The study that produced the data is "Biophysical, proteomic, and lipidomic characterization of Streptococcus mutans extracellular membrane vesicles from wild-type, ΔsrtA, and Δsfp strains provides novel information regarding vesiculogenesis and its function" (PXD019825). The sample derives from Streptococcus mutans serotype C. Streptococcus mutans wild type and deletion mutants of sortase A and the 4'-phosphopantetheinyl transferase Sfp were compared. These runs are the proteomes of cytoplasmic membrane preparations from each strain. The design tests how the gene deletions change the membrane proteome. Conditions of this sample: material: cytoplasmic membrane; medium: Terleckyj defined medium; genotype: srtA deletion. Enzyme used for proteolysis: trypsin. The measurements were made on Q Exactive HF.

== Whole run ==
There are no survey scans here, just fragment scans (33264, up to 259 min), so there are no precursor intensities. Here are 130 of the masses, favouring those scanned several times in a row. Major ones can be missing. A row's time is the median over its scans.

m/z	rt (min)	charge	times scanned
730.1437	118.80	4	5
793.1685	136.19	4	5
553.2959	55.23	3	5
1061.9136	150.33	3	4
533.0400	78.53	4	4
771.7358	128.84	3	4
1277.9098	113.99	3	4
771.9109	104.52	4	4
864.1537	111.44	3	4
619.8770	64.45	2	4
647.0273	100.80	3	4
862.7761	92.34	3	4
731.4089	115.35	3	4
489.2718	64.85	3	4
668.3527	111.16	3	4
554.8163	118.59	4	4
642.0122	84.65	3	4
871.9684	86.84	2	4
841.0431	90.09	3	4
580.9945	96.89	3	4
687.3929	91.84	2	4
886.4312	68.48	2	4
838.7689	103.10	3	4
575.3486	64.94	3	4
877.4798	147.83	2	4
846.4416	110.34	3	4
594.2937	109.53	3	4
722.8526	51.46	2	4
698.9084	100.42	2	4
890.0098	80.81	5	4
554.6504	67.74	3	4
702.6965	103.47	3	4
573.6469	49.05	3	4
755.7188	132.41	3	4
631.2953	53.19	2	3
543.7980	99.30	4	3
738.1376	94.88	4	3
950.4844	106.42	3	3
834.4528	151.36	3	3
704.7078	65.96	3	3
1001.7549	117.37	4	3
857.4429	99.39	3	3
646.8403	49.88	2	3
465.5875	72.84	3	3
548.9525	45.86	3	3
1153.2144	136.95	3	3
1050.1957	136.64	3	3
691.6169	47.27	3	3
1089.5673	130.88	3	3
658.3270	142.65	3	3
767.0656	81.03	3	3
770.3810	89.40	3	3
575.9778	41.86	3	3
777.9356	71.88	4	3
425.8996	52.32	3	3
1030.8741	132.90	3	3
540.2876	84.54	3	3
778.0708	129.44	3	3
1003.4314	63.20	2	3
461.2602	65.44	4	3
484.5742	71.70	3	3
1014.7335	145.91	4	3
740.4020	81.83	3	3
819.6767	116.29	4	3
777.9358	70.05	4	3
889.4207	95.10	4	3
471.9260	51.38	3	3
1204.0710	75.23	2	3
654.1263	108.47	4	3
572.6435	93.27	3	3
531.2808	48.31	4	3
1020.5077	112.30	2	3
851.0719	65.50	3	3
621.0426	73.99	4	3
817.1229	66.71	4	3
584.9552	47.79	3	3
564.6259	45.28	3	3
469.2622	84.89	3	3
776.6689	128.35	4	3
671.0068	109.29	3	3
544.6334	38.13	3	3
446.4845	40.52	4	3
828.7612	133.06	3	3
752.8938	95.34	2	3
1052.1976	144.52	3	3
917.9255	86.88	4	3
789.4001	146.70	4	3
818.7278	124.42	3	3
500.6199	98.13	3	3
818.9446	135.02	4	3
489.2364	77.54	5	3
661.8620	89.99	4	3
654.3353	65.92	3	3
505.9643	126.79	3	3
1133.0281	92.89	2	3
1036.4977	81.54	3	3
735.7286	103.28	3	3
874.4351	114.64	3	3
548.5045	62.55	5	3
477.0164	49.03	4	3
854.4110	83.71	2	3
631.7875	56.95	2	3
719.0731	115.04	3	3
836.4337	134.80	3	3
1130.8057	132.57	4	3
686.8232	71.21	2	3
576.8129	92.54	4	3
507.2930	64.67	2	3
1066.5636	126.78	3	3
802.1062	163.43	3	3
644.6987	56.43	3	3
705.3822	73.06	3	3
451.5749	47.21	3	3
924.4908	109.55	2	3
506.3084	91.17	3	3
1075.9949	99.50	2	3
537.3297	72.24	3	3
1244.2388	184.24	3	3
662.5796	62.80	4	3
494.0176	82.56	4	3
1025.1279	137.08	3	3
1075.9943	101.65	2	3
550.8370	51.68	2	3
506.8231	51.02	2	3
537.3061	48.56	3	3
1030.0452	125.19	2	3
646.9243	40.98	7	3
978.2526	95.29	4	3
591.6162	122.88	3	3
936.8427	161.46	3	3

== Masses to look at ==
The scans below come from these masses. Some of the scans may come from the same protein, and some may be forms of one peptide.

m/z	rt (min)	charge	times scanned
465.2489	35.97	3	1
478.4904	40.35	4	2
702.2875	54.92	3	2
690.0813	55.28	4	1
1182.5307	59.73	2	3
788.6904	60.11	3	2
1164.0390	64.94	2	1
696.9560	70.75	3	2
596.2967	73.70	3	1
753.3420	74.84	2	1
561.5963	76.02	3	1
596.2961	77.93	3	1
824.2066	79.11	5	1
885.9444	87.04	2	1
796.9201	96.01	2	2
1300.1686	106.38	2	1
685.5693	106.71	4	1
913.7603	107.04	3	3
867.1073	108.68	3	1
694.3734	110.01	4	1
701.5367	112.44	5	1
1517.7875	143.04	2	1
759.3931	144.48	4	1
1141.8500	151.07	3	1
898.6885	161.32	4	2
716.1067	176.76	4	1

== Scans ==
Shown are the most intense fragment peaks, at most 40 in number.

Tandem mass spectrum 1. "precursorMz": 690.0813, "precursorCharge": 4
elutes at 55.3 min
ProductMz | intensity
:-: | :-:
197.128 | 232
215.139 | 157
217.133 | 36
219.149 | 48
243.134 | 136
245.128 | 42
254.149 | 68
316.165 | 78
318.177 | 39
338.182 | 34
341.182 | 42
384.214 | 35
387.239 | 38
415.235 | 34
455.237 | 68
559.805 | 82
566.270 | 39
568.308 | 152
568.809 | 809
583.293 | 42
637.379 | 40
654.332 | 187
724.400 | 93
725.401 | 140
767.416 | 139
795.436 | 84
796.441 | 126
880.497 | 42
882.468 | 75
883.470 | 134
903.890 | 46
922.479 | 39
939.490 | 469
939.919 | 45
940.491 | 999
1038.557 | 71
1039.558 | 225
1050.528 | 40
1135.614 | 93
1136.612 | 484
Peaks accounted for:
m/z 318.177: y3 +NGK
m/z 455.237: y4 +H
m/z 583.293: y5 +Q
m/z 654.332: y6 +A
m/z 767.416: y7 +I
m/z 384.214: y7^2
m/z 880.497: y8 +I
m/z 316.165: b3 +APF
m/z 415.235: b4 +V
m/z 903.890: b18^2
m/z 566.270: y5-NH3
m/z 387.239: a4
Sequence: APFVGTGM(ox)EYQAAHDSGAAIIAQHNGK - probable
Protein: DNA-directed RNA polymerase subunit beta (rpoB, Q8DS46)

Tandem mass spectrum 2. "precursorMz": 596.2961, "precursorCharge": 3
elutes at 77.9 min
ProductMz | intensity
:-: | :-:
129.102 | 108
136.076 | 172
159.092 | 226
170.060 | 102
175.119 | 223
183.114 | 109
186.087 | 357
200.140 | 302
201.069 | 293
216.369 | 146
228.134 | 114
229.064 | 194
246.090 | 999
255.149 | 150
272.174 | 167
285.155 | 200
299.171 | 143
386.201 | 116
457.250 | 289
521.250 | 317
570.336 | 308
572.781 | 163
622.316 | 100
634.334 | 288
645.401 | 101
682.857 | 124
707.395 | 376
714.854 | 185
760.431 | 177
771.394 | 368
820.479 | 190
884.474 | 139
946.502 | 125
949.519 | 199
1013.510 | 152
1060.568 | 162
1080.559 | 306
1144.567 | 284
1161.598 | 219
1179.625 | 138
Peaks accounted for:
m/z 175.119: y1 +R
m/z 521.250: y5
m/z 634.334: y6 +L
m/z 771.394: y7 +H
m/z 386.201: y7^2
m/z 884.474: y8 +L
m/z 1013.510: y9 +E
m/z 1144.567: y10 +M
m/z 572.781: y10^2
m/z 622.316: y11^2 +V
m/z 714.854: y13^2 +GQ
m/z 246.090: b2 +MN
m/z 457.250: y5-CH4SO
m/z 570.336: y6-CH4SO
m/z 707.395: y7-CH4SO
m/z 820.479: y8-CH4SO
m/z 949.519: y9-CH4SO
m/z 1080.559: y10-CH4SO
m/z 1179.625: y11-CH4SO
m/z 682.857: y13-CH4SO^2
m/z 229.064: b2-NH3
m/z 285.155: int NIG
m/z 299.171: int IGQ
Sequence: MNIGQVMELHLGM(ox)AAR - secure
Protein: DNA-directed RNA polymerase subunit beta (rpoB, Q8DS46)

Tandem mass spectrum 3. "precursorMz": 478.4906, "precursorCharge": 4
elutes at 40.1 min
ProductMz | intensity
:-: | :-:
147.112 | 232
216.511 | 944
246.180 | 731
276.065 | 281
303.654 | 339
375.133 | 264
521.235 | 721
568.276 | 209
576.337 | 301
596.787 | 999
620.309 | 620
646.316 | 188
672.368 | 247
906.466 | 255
Peaks accounted for:
m/z 147.112: y1 +K
m/z 246.180: y2 +V
m/z 521.235: y4 +C(cam)D
m/z 620.309: y5 +V
m/z 672.368: b6
m/z 906.466: b8 +PH
m/z 568.276: b11^2 +GGD
m/z 596.787: b12^2 +G
m/z 646.316: b13^2 +V
m/z 276.065: int C(cam)D
m/z 375.133: int VC(cam)D
Sequence: DTSLRVPHGGDGVVC(cam)DVK - probable
Protein: DNA-directed RNA polymerase subunit beta (rpoB, Q8DS46)

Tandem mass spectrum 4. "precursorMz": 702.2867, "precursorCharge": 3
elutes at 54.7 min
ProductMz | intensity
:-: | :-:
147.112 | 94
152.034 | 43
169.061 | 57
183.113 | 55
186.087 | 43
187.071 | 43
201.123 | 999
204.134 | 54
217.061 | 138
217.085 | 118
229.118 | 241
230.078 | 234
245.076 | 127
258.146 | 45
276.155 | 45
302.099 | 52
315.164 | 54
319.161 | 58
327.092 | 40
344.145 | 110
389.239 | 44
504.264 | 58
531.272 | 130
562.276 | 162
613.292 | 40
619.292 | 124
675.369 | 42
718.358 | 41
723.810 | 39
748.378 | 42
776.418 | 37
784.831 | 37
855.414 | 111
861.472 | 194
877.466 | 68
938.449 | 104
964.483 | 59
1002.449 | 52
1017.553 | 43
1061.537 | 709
Peaks accounted for:
m/z 147.112: y1 +K
m/z 276.155: y2 +E
m/z 389.239: y3 +L
m/z 504.264: y4 +D
m/z 619.292: y5 +D
m/z 718.358: y6 +V
m/z 855.414: y7 +H
m/z 1002.449: y8 +M(ox)
m/z 723.810: y12^2
m/z 229.118: b2 +DL
m/z 344.145: b3 +D
m/z 258.146: y2-H2O
m/z 201.123: a2
m/z 169.061: int EG-H2O
m/z 187.071: int EG
m/z 245.076: int DE
m/z 302.099: int DEG
Sequence: DLDEGEDDDVM(ox)HVDDLEK - secure
Protein: DNA-directed RNA polymerase subunit beta (rpoB, Q8DS46)

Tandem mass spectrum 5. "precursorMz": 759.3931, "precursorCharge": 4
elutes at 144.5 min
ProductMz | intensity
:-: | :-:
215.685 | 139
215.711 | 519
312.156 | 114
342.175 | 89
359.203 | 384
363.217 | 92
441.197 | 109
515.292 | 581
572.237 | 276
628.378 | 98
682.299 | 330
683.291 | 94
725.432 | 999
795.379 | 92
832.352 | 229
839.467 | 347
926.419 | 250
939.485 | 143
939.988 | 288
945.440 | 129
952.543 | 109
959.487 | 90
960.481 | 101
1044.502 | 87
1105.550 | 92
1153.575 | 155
Peaks accounted for:
m/z 359.203: y3 +PSR
m/z 515.292: y5 +GV
m/z 628.378: y6 +L
m/z 725.432: y7 +P
m/z 363.217: y7^2
m/z 839.467: y8 +N
m/z 952.543: y9 +L
m/z 939.485: y18^2
m/z 1044.502: b9
m/z 342.175: y3-NH3
m/z 312.156: int PVD
m/z 441.197: int PVED
m/z 572.237: int PVEDM
m/z 939.988: y18^2 isotope
Sequence: IVPVEDMPYLPDGTPVDIMLNPLGVPSR - probable
Protein: DNA-directed RNA polymerase subunit beta (rpoB, Q8DS46)

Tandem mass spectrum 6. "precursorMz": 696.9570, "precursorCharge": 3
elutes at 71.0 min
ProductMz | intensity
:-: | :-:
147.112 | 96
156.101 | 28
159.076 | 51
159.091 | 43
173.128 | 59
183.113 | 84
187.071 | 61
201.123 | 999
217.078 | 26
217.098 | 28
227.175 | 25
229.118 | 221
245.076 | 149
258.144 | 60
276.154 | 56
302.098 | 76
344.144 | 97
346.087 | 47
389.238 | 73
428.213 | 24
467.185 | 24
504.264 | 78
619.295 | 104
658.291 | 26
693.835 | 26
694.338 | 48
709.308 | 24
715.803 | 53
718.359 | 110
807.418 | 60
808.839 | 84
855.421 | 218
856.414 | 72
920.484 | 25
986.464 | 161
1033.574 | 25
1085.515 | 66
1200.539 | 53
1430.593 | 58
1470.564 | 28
Against scan 4, the neutral mass is about 15.99 Da lighter. The peaks in common include that scan's b3, y1, y2, y3, y4, y5, y6 and y7. Shifted by that mass, divided by the ion's charge: scan 4's y8 to 986.464, y12^2 to 715.803.
Peaks accounted for:
m/z 147.112: y1 +K
m/z 276.154: y2 +E
m/z 389.238: y3 +L
m/z 504.264: y4 +D
m/z 619.295: y5 +D
m/z 718.359: y6 +V
m/z 855.421: y7 +H
m/z 428.213: y7^2
m/z 986.464: y8 +M
m/z 1085.515: y9 +V
m/z 1200.539: y10 +D
m/z 658.291: y11^2 +D
m/z 1430.593: y12 +D
m/z 715.803: y12^2
m/z 808.839: y14^2 +GE
m/z 229.118: b2 +DL
m/z 344.144: b3 +D
m/z 1470.564: b13
m/z 258.144: y2-H2O
m/z 201.123: a2
m/z 159.076: int EG-CO
m/z 187.071: int EG
m/z 245.076: int DE
m/z 302.098: int DEG
m/z 346.087: int DDD
m/z 467.185: int HVDD
Sequence: DLDEGEDDDVMHVDDLEK - secure
Protein: DNA-directed RNA polymerase subunit beta (rpoB, Q8DS46)

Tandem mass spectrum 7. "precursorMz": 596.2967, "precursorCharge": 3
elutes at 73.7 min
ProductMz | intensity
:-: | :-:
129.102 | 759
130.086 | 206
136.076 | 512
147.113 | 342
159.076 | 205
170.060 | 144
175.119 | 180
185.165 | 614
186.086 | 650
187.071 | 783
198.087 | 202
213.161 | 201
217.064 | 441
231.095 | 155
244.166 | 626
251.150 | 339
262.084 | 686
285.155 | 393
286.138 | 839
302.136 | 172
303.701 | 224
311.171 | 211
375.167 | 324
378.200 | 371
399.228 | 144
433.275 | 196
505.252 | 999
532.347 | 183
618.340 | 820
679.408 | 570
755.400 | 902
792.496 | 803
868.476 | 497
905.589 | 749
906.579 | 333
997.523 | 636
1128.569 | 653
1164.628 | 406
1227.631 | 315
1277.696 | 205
Peaks accounted for:
m/z 175.119: y1 +R
m/z 505.252: y5
m/z 618.340: y6 +L
m/z 755.400: y7 +H
m/z 378.200: y7^2
m/z 868.476: y8 +L
m/z 997.523: y9 +E
m/z 1128.569: y10 +M
m/z 1227.631: y11 +V
m/z 262.084: b2 +M(ox)N
m/z 375.167: b3 +I
m/z 198.087: b2-CH4SO
m/z 311.171: b3-CH4SO
m/z 285.155: int NIG
Sequence: M(ox)NIGQVMELHLGMAAR - secure
Protein: DNA-directed RNA polymerase subunit beta (rpoB, Q8DS46)

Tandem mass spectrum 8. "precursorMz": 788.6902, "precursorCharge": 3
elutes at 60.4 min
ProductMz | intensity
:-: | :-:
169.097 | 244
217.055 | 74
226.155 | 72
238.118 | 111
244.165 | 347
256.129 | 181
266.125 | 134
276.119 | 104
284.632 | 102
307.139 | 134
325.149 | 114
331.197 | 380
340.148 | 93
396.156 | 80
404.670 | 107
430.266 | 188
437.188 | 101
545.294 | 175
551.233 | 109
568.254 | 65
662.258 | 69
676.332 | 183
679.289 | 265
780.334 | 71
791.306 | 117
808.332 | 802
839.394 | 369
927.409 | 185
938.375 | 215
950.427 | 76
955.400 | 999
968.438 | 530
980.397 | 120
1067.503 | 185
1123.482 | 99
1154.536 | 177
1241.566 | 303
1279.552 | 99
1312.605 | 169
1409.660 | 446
Peaks accounted for:
m/z 244.165: y2 +PK
m/z 331.197: y3 +S
m/z 430.266: y4 +V
m/z 545.294: y5 +D
m/z 676.332: y6 +M
m/z 839.394: y7 +Y
m/z 968.438: y8 +E
m/z 1067.503: y9 +V
m/z 1154.536: y10 +S
m/z 1241.566: y11 +S
m/z 1312.605: y12 +A
m/z 1409.660: y13 +P
m/z 266.125: b2 +HQ
m/z 437.188: b4 +GN
m/z 551.233: b5 +N
m/z 276.119: b5^2
m/z 679.289: b6 +Q
m/z 340.148: b6^2
m/z 808.332: b7 +E
m/z 404.670: b7^2
m/z 955.400: b8 +F
m/z 1123.482: b10 +PA
m/z 226.155: y2-H2O
m/z 950.427: y8-H2O
m/z 662.258: b6-NH3
m/z 791.306: b7-NH3
m/z 396.156: b7-NH3^2
m/z 938.375: b8-NH3
m/z 1279.552: b12-H2O
m/z 780.334: a7
m/z 927.409: a8
m/z 169.097: int PA
m/z 238.118: int PAS-H2O
m/z 256.129: int PAS
Sequence: HQGNNQEFPASSVEYMDVSPK - secure
Protein: DNA-directed RNA polymerase subunit beta (rpoB, Q8DS46)

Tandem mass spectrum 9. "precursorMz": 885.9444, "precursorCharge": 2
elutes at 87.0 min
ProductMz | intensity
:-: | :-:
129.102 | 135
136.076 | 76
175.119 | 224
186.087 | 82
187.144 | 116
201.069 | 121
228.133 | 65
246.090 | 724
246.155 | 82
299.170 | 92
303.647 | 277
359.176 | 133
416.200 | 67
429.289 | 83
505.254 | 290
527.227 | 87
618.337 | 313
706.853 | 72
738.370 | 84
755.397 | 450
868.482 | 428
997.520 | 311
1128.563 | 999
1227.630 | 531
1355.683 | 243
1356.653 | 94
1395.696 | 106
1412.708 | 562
Against scan 2, this peptide measures about 15.99 Da lighter. The peaks in common include that scan's b2 and y1. Moved by the same mass: that scan's y5 to 505.254, y6 to 618.337, y7 to 755.397, y8 to 868.482, y9 to 997.520.
Peaks accounted for:
m/z 175.119: y1 +R
m/z 246.155: y2 +A
m/z 505.254: y5 +GMA
m/z 618.337: y6 +L
m/z 755.397: y7 +H
m/z 868.482: y8 +L
m/z 997.520: y9 +E
m/z 1128.563: y10 +M
m/z 1227.630: y11 +V
m/z 1355.683: y12 +Q
m/z 1412.708: y13 +G
m/z 706.853: y13^2
m/z 246.090: b2 +MN
m/z 359.176: b3 +I
m/z 416.200: b4 +G
m/z 738.370: y7-NH3
m/z 1395.696: y13-NH3
m/z 527.227: b5-NH3
m/z 186.087: int GQ
m/z 228.133: int NI
m/z 299.170: int IGQ
Sequence: MNIGQVMELHLGMAAR - secure
Protein: DNA-directed RNA polymerase subunit beta (rpoB, Q8DS46)

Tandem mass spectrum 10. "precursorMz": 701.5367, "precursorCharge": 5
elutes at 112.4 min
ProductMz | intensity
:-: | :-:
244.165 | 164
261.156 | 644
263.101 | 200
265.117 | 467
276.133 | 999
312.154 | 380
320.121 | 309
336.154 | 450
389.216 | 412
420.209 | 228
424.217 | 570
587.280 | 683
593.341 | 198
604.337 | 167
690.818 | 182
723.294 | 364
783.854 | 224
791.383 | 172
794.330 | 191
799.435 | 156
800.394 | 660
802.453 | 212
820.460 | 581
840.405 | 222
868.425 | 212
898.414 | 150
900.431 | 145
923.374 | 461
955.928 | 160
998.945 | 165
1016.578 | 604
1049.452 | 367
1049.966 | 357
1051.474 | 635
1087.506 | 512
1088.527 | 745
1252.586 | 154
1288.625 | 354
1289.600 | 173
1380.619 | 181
Peaks accounted for:
m/z 420.209: y4
m/z 723.294: y7 +GMD
m/z 794.330: y8 +A
m/z 923.374: y9 +E
m/z 1051.474: y10 +K
m/z 1380.619: y13 +ETV
m/z 690.818: y13^2
m/z 783.854: y14^2 +W
m/z 840.405: y15^2 +L
m/z 998.945: y18^2 +SDD
m/z 1049.452: y19^2 +T
m/z 820.460: b8
m/z 1016.578: b10 +PV
m/z 802.453: b8-H2O
m/z 320.121: int FDG
m/z 587.280: int PVFDGA
Sequence: NLGIHIATPVFDGATSDDLWETVKEAGMDSDAK - probable
Protein: DNA-directed RNA polymerase subunit beta (rpoB, Q8DS46)

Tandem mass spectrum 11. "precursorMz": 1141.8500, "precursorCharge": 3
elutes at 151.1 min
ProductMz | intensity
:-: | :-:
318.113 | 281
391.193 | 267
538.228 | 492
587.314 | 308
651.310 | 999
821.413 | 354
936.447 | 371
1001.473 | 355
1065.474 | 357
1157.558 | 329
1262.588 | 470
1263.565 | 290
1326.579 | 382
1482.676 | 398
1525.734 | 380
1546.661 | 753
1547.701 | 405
Peaks accounted for:
m/z 391.193: y3 +SER
m/z 538.228: y4 +M(ox)
m/z 651.310: y5 +I
m/z 821.413: y7 +AV
m/z 936.447: y8 +D
m/z 1065.474: y9 +E
m/z 1326.579: y11 +NF
m/z 1546.661: y13 +GY
m/z 1263.565: y21^2
m/z 318.113: b3 +GEM
m/z 587.314: y5-CH4SO
m/z 1262.588: y11-CH4SO
m/z 1482.676: y13-CH4SO
Sequence: GEMALGQNPVVAYMTWEGYNFEDAVIM(ox)SER - probable
Protein: DNA-directed RNA polymerase subunit beta (rpoB, Q8DS46)

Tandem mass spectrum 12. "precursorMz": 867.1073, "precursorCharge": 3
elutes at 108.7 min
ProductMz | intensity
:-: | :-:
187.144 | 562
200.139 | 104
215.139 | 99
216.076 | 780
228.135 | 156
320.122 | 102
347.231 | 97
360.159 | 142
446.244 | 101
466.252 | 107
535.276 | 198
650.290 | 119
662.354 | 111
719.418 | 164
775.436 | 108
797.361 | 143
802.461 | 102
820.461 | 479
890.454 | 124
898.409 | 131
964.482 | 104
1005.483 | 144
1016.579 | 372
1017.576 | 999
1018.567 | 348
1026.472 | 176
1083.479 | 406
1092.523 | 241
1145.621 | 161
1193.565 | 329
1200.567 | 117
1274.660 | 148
Peaks accounted for:
m/z 347.231: y3 +TVK
m/z 662.354: y5 +WE
m/z 775.436: y6 +L
m/z 890.454: y7 +D
m/z 1005.483: y8 +D
m/z 1092.523: y9 +S
m/z 1193.565: y10 +T
m/z 228.135: b2 +NL
m/z 719.418: b7
m/z 820.461: b8 +T
m/z 1016.579: b10 +PV
m/z 802.461: b8-H2O
m/z 200.139: a2
m/z 320.122: int FDG
Sequence: NLGIHIATPVFDGATSDDLWETVK - probable
Protein: DNA-directed RNA polymerase subunit beta (rpoB, Q8DS46)

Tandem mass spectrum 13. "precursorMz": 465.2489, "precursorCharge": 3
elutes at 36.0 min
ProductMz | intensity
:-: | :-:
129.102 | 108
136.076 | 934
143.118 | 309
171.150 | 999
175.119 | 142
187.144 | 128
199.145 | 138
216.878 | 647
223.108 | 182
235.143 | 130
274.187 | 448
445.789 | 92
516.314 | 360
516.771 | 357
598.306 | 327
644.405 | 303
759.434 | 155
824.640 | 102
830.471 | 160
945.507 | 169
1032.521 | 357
Peaks accounted for:
m/z 175.119: y1 +R
m/z 274.187: y2 +V
m/z 516.314: y4 +IE
m/z 644.405: y5 +K
m/z 759.434: y6 +D
m/z 830.471: y7 +A
m/z 945.507: y8 +D
m/z 1032.521: y9 +S
m/z 516.771: y9^2
m/z 598.306: y10^2 +Y
m/z 199.145: b2 +VV
m/z 171.150: a2
m/z 136.076: imm(Y)
Sequence: VVYSDADKIEVR - secure
Protein: DNA-directed RNA polymerase subunit beta (rpoB, Q8DS46)

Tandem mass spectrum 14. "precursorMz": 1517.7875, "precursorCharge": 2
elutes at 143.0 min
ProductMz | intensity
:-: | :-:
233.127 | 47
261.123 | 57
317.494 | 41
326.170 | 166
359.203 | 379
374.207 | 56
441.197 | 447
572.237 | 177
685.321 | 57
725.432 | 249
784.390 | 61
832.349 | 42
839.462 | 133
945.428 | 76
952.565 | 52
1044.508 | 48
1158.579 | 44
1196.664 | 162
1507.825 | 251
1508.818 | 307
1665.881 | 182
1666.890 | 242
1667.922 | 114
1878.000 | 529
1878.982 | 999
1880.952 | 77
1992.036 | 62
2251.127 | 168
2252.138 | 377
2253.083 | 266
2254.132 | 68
The same neutral mass as scan 5, in a different charge state. Shared peaks include that scan's b9, y3, y7, y8 and y9.
Peaks accounted for:
m/z 359.203: y3 +PSR
m/z 725.432: y7
m/z 839.462: y8 +N
m/z 952.565: y9 +L
m/z 1196.664: y11 +IM
m/z 1507.825: y14 +PVD
m/z 1665.881: y16 +GT
m/z 1878.000: y18 +PD
m/z 784.390: b7
m/z 1044.508: b9 +PY
m/z 326.170: int PVE
m/z 374.207: int PYL
m/z 441.197: int PVED
m/z 572.237: int PVEDM
m/z 1508.818: y14 isotope
m/z 1666.890: y16 isotope
Sequence: IVPVEDMPYLPDGTPVDIMLNPLGVPSR - probable
Protein: DNA-directed RNA polymerase subunit beta (rpoB, Q8DS46)

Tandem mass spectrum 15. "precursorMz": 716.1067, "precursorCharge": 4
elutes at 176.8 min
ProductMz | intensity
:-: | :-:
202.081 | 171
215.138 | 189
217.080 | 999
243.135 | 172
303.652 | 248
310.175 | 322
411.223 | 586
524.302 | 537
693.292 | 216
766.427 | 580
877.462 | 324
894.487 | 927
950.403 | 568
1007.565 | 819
Peaks accounted for:
m/z 310.175: y2 +YK
m/z 411.223: y3 +T
m/z 524.302: y4 +L
m/z 766.427: y6 +EI
m/z 894.487: y7 +Q
m/z 1007.565: y8 +L
m/z 693.292: b6
m/z 950.403: b8 +WA
m/z 877.462: y7-NH3
m/z 202.081: int SN
m/z 215.138: int LT
m/z 243.135: int LE
Sequence: FGEMEVWALEAYGASNVLQEILTYK - probable
Protein: DNA-directed RNA polymerase subunit beta (rpoB, Q8DS46)

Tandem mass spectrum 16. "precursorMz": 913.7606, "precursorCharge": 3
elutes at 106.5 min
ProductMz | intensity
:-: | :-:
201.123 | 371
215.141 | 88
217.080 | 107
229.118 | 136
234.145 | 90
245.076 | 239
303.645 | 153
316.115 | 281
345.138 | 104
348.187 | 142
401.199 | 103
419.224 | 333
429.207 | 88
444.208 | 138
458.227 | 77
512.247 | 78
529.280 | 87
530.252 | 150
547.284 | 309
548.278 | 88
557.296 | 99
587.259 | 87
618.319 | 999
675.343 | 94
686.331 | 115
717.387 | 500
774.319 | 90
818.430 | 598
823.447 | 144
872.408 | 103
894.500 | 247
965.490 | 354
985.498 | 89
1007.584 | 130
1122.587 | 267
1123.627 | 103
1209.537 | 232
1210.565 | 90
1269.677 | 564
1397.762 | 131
Peaks accounted for:
m/z 234.145: y2 +SK
m/z 348.187: y3 +N
m/z 419.224: y4 +A
m/z 547.284: y5 +Q
m/z 618.319: y6 +A
m/z 717.387: y7 +V
m/z 818.430: y8 +T
m/z 201.123: b2 +VT
m/z 444.208: b4 +NE
m/z 557.296: b5 +I
m/z 686.331: b6 +E
m/z 872.408: b7 +W
m/z 985.498: b8 +L
m/z 530.252: y5-NH3
m/z 217.080: int DE-CO
m/z 245.076: int DE
m/z 316.115: int ADE
m/z 345.138: int TNE
m/z 401.199: int LTAD
m/z 458.227: int TNEI
Sequence: VTNEIEWLTADEEDEFTVAQANSK - secure
Protein: DNA-directed RNA polymerase subunit beta (rpoB, Q8DS46)

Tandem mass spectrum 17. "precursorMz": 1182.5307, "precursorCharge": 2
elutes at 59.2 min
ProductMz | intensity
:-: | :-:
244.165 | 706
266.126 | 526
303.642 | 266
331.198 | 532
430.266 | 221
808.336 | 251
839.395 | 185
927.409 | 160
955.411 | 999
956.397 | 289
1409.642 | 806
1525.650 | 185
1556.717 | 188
Same neutral mass as scan 8, at another charge. The peaks in common include scan 8's b2, b7, b8, y2, y3, y4, y7 and y13.
Peaks accounted for:
m/z 244.165: y2 +PK
m/z 331.198: y3 +S
m/z 430.266: y4 +V
m/z 839.395: y7 +YMD
m/z 1409.642: y13
m/z 1556.717: y14 +F
m/z 266.126: b2 +HQ
m/z 808.336: b7
m/z 955.411: b8 +F
m/z 1525.650: b14
m/z 927.409: a8
Sequence: HQGNNQEFPASSVEYMDVSPK - probable
Protein: DNA-directed RNA polymerase subunit beta (rpoB, Q8DS46)

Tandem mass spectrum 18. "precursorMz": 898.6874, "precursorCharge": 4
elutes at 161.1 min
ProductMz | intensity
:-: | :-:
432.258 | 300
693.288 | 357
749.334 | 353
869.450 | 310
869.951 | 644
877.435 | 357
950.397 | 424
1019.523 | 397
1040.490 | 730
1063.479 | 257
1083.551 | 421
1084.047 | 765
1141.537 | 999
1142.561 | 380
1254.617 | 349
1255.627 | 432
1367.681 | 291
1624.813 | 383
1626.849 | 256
Compared with scan 15, the neutral mass is about 730.32 Da heavier. Recurring here: that scan's b6 and b8. Shifted by that mass: that scan's y2 to 1040.490 (y9 here), y3 to 1141.537 (y10 here), y4 to 1254.617 (y11 here), y7 to 1624.813 (y14 here).
Peaks accounted for:
m/z 432.258: y4
m/z 749.334: y7 +SDD
m/z 877.435: y8 +K
m/z 1040.490: y9 +Y
m/z 1141.537: y10 +T
m/z 1254.617: y11 +L
m/z 1624.813: y14 +QEI
m/z 869.450: y15^2 +L
m/z 1019.523: y18^2 +SNV
m/z 1083.551: y20^2 +GA
m/z 693.288: b6
m/z 950.397: b8 +WA
m/z 1063.479: b9 +L
m/z 869.951: y15^2 isotope
m/z 1084.047: y20^2 isotope
m/z 1255.627: y11 isotope
Sequence: FGEMEVWALEAYGASNVLQEILTYKSDDVTGR - probable
Protein: DNA-directed RNA polymerase subunit beta (rpoB, Q8DS46)

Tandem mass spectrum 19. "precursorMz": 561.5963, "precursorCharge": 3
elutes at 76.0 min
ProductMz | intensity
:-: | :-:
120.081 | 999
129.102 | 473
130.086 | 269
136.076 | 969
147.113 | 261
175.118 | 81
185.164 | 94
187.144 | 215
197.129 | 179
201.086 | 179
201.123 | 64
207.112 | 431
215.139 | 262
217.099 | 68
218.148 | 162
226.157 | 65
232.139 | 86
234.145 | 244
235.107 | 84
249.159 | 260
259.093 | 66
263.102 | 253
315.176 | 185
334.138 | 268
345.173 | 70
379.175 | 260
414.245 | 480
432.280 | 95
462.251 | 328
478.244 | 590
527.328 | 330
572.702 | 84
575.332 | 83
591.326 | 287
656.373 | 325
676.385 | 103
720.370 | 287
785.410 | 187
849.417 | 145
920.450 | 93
Peaks accounted for:
m/z 175.118: y1 +R
m/z 232.139: y2 +G
m/z 379.175: y3 +M(ox)
m/z 478.244: y4 +V
m/z 591.326: y5 +I
m/z 720.370: y6 +E
m/z 849.417: y7 +E
m/z 920.450: y8 +A
m/z 315.176: y3-CH4SO
m/z 414.245: y4-CH4SO
m/z 527.328: y5-CH4SO
m/z 656.373: y6-CH4SO
m/z 785.410: y7-CH4SO
m/z 120.081: imm(F)
Sequence: LNEDGSFAEEIVM(ox)GR - secure
Protein: DNA-directed RNA polymerase subunit beta (rpoB, Q8DS46)

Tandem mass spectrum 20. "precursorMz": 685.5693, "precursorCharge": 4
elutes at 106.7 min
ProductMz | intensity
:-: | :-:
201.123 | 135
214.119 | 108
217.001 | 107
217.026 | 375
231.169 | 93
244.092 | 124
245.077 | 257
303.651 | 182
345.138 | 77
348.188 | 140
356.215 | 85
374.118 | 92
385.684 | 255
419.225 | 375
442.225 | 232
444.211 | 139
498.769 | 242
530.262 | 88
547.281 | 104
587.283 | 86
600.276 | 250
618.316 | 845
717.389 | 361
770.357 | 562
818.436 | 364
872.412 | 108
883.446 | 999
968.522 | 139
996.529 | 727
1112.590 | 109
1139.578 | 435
Same neutral mass as scan 16, at another charge and at about the same time. Recurring here: that scan's b4, b7, y3, y4, y5, y6, y7 and y8.
Peaks accounted for:
m/z 348.188: y3 +NSK
m/z 419.225: y4 +A
m/z 547.281: y5 +Q
m/z 618.316: y6 +A
m/z 717.389: y7 +V
m/z 818.436: y8 +T
m/z 201.123: b2 +VT
m/z 444.211: b4 +NE
m/z 872.412: b7 +IEW
m/z 530.262: y5-NH3
m/z 1139.578: b10-H2O
m/z 345.138: int TNE
m/z 374.118: int DEE
Sequence: VTNEIEWLTADEEDEFTVAQANSK - probable
Protein: DNA-directed RNA polymerase subunit beta (rpoB, Q8DS46)

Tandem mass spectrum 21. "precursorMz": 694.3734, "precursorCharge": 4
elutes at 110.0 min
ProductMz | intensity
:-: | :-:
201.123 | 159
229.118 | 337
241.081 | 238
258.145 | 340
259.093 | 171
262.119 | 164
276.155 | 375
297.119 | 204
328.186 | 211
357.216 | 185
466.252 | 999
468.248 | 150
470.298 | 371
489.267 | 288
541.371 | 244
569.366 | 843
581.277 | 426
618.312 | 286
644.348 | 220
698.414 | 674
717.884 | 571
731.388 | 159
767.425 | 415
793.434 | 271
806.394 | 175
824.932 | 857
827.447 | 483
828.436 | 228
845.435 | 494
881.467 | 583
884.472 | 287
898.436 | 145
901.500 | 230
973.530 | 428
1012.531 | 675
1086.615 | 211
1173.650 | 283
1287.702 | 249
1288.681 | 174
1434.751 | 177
Peaks accounted for:
m/z 276.155: y2 +EK
m/z 489.267: y4 +NV
m/z 618.312: y5 +E
m/z 731.388: y6 +I
m/z 845.435: y7 +N
m/z 973.530: y8 +K
m/z 1086.615: y9 +L
m/z 1173.650: y10 +S
m/z 1287.702: y11 +N
m/z 644.348: y11^2
m/z 1434.751: y12 +F
m/z 717.884: y12^2
m/z 767.425: y13^2 +V
m/z 824.932: y14^2 +D
m/z 881.467: y15^2 +L
m/z 357.216: b3 +KLD
m/z 470.298: b4 +L
m/z 569.366: b5 +V
m/z 698.414: b6 +E
m/z 827.447: b7 +E
m/z 884.472: b8 +G
m/z 1012.531: b9 +Q
m/z 258.145: y2-H2O
m/z 541.371: a5
m/z 201.123: int SL
m/z 229.118: int LD
m/z 241.081: int EE-H2O
m/z 259.093: int EE
m/z 262.119: int FN
m/z 328.186: int DLV
Sequence: KLDLVEEGQLDVFNSLKNIENVEK selected as M+1 - probable
Protein: Septation ring formation regulator EzrA (ezrA, Q8DTQ3)
Probable second peptide in the scan: ALHDNFSIKEGLMTTIHAYTGDQMVLDGPHR, 5+, precursor 694.34. Ions: y4 466.252, y5 581.277, y7 793.434, b8 898.436

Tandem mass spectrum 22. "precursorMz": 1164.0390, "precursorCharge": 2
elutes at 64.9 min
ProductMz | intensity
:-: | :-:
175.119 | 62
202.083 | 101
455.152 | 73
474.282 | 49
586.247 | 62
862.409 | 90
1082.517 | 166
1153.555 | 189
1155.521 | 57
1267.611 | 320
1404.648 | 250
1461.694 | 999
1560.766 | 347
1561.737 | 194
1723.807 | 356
Peaks accounted for:
m/z 175.119: y1 +R
m/z 474.282: y3 +WL
m/z 1082.517: y8
m/z 1153.555: y9 +A
m/z 1267.611: y10 +N
m/z 1404.648: y11 +H
m/z 1461.694: y12 +G
m/z 1560.766: y13 +V
m/z 1723.807: y14 +Y
m/z 862.409: y14^2
m/z 202.083: b2 +NS
m/z 586.247: b6-H2O
m/z 1155.521: prec-NH3^2
Sequence: NSDSSIYVGHNASYQTEWLR - secure
Protein: ABC transporter permease (IGS65_002675, A0AAX1K3R7)

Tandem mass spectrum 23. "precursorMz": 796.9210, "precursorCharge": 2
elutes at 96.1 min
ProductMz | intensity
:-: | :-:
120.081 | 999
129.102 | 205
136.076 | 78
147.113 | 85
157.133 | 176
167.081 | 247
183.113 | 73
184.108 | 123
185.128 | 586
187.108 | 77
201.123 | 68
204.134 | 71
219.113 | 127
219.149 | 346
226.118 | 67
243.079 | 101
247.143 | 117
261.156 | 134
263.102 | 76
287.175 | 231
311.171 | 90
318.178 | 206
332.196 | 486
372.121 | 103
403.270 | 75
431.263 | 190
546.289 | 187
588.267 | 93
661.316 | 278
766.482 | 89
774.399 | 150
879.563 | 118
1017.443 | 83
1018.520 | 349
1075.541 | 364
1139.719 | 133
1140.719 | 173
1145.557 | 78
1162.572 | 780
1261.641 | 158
Peaks accounted for:
m/z 147.113: y1 +K
m/z 261.156: y2 +N
m/z 185.128: b2 +IA
m/z 1075.541: b10
m/z 129.102: y1-H2O
m/z 157.133: a2
Sequence: IAIM(ox)SDKAQTTRNK - uncertain
Protein: GTPase Era (era, P37214), if the peptide is right

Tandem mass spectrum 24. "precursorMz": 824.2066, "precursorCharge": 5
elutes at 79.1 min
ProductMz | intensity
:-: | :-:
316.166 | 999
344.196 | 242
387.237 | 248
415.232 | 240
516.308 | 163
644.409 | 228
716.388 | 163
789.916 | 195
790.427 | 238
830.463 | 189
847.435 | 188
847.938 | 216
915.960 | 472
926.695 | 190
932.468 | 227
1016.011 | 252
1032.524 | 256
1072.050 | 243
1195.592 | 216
Compared with scan 13, this peptide measures about 2723.27 Da heavier. Shared peaks include that scan's y4, y5, y7 and y9.
Peaks accounted for:
m/z 516.308: y4
m/z 644.409: y5 +K
m/z 830.463: y7 +AD
m/z 1032.524: y9 +SD
m/z 1195.592: y10 +Y
m/z 789.916: y14^2
m/z 847.435: y15^2 +N(deam)
m/z 915.960: y16^2 +H
m/z 1072.050: y19^2 +IAQ
m/z 316.166: b3 +APF
m/z 415.232: b4 +V
m/z 387.237: a4
m/z 344.196: int PFV
m/z 847.938: y15^2 isotope
Sequence: APFVGTGMEYQAAHDSGAAIIAQHN(deam)GKVVYSDADKIEVR - probable
Protein: DNA-directed RNA polymerase subunit beta (rpoB, Q8DS46)

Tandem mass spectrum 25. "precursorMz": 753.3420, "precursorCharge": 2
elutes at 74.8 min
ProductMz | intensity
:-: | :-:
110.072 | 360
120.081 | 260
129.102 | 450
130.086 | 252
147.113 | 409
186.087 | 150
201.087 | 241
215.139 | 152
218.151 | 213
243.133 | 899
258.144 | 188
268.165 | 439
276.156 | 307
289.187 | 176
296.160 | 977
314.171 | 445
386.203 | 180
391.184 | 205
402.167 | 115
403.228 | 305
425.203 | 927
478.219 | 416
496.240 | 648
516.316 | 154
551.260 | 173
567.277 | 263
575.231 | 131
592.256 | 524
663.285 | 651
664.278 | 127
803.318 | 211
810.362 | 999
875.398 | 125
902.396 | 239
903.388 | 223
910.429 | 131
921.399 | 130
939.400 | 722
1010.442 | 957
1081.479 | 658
Peaks accounted for:
m/z 147.113: y1 +K
m/z 276.156: y2 +E
m/z 391.184: y3 +D
m/z 478.219: y4 +S
m/z 592.256: y5 +N
m/z 810.362: y7 +FA
m/z 939.400: y8 +E
m/z 1010.442: y9 +A
m/z 1081.479: y10 +A
m/z 296.160: b3 +(pyro)-QAL
m/z 425.203: b4 +E
m/z 496.240: b5 +A
m/z 567.277: b6 +A
m/z 129.102: y1-H2O
m/z 130.086: y1-NH3
m/z 258.144: y2-H2O
m/z 575.231: y5-NH3
m/z 921.399: y8-H2O
m/z 268.165: a3
m/z 186.087: int AN
m/z 201.087: int EA
m/z 215.139: int LE-CO
m/z 243.133: int LE
m/z 314.171: int ALE
m/z 120.081: imm(F)
Sequence: (pyro)-QALEAAEFANSDEK - secure
Protein: DNA-directed RNA polymerase subunit beta (rpoB, Q8DS46)

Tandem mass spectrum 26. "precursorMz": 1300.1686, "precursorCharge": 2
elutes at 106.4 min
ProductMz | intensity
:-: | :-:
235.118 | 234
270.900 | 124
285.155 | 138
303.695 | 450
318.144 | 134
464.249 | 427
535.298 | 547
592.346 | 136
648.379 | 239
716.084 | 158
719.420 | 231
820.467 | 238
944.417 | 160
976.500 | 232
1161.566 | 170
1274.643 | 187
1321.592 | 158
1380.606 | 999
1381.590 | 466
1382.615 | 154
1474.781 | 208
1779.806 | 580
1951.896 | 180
Peaks accounted for:
m/z 285.155: b3 +NLG
m/z 535.298: b5 +IH
m/z 648.379: b6 +I
m/z 719.420: b7 +A
m/z 820.467: b8 +T
Sequence: NLGIHIATPVFDGATSDDLWETVK - uncertain
Protein: DNA-directed RNA polymerase subunit beta (rpoB, Q8DS46), if the peptide is right

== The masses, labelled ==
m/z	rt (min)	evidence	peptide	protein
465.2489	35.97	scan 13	VVYSDADKIEVR	rpoB
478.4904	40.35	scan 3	DTSLRVPHGGDGVVC(cam)DVK	rpoB
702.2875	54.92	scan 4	DLDEGEDDDVM(ox)HVDDLEK	rpoB
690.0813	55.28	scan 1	APFVGTGM(ox)EYQAAHDSGAAIIAQHNGK	rpoB
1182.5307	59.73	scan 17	HQGNNQEFPASSVEYMDVSPK	rpoB
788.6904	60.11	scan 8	HQGNNQEFPASSVEYMDVSPK	rpoB
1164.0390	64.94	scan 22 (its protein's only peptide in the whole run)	NSDSSIYVGHNASYQTEWLR	ABC transporter permease (A0AAX1K3R7) (rests on one peptide)
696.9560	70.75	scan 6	DLDEGEDDDVMHVDDLEK	rpoB
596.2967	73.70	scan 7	M(ox)NIGQVMELHLGMAAR	rpoB
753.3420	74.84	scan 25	(pyro)-QALEAAEFANSDEK	rpoB
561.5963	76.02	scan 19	LNEDGSFAEEIVM(ox)GR	rpoB
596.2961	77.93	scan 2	MNIGQVMELHLGM(ox)AAR	rpoB
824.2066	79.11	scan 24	APFVGTGMEYQAAHDSGAAIIAQHN(deam)GKVVYSDADKIEVR	rpoB
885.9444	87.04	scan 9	MNIGQVMELHLGMAAR	rpoB
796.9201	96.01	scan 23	IAIM(ox)SDKAQTTRNK (only a guess)	era, if the peptide is right
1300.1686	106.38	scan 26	NLGIHIATPVFDGATSDDLWETVK (uncertain)	rpoB, if the peptide is right
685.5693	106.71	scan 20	VTNEIEWLTADEEDEFTVAQANSK	rpoB
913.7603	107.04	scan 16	VTNEIEWLTADEEDEFTVAQANSK	rpoB
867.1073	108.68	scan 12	NLGIHIATPVFDGATSDDLWETVK	rpoB
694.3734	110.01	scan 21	KLDLVEEGQLDVFNSLKNIENVEK selected as M+1	ezrA
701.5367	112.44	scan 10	NLGIHIATPVFDGATSDDLWETVKEAGMDSDAK	rpoB
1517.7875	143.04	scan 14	IVPVEDMPYLPDGTPVDIMLNPLGVPSR	rpoB
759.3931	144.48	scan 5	IVPVEDMPYLPDGTPVDIMLNPLGVPSR	rpoB
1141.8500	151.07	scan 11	GEMALGQNPVVAYMTWEGYNFEDAVIM(ox)SER	rpoB
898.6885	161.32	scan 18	FGEMEVWALEAYGASNVLQEILTYKSDDVTGR	rpoB
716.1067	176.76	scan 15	FGEMEVWALEAYGASNVLQEILTYK	rpoB

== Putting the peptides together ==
- Scans 1, 2, 3, 4, 5, 6, 7, 8, 9, 10, 11, 12, 13, 14, 15, 16, 17, 18, 19, 20, 24 and 25: 16 peptides of DNA-directed RNA polymerase subunit beta (rpoB, Q8DS46). These scans cover residues 561-620, 659-697, 747-776, 870-887, 934-1010, 1071-1102, 1152-1169 and 1174-1187 of its 1187 residues. Scan 26 may belong here too.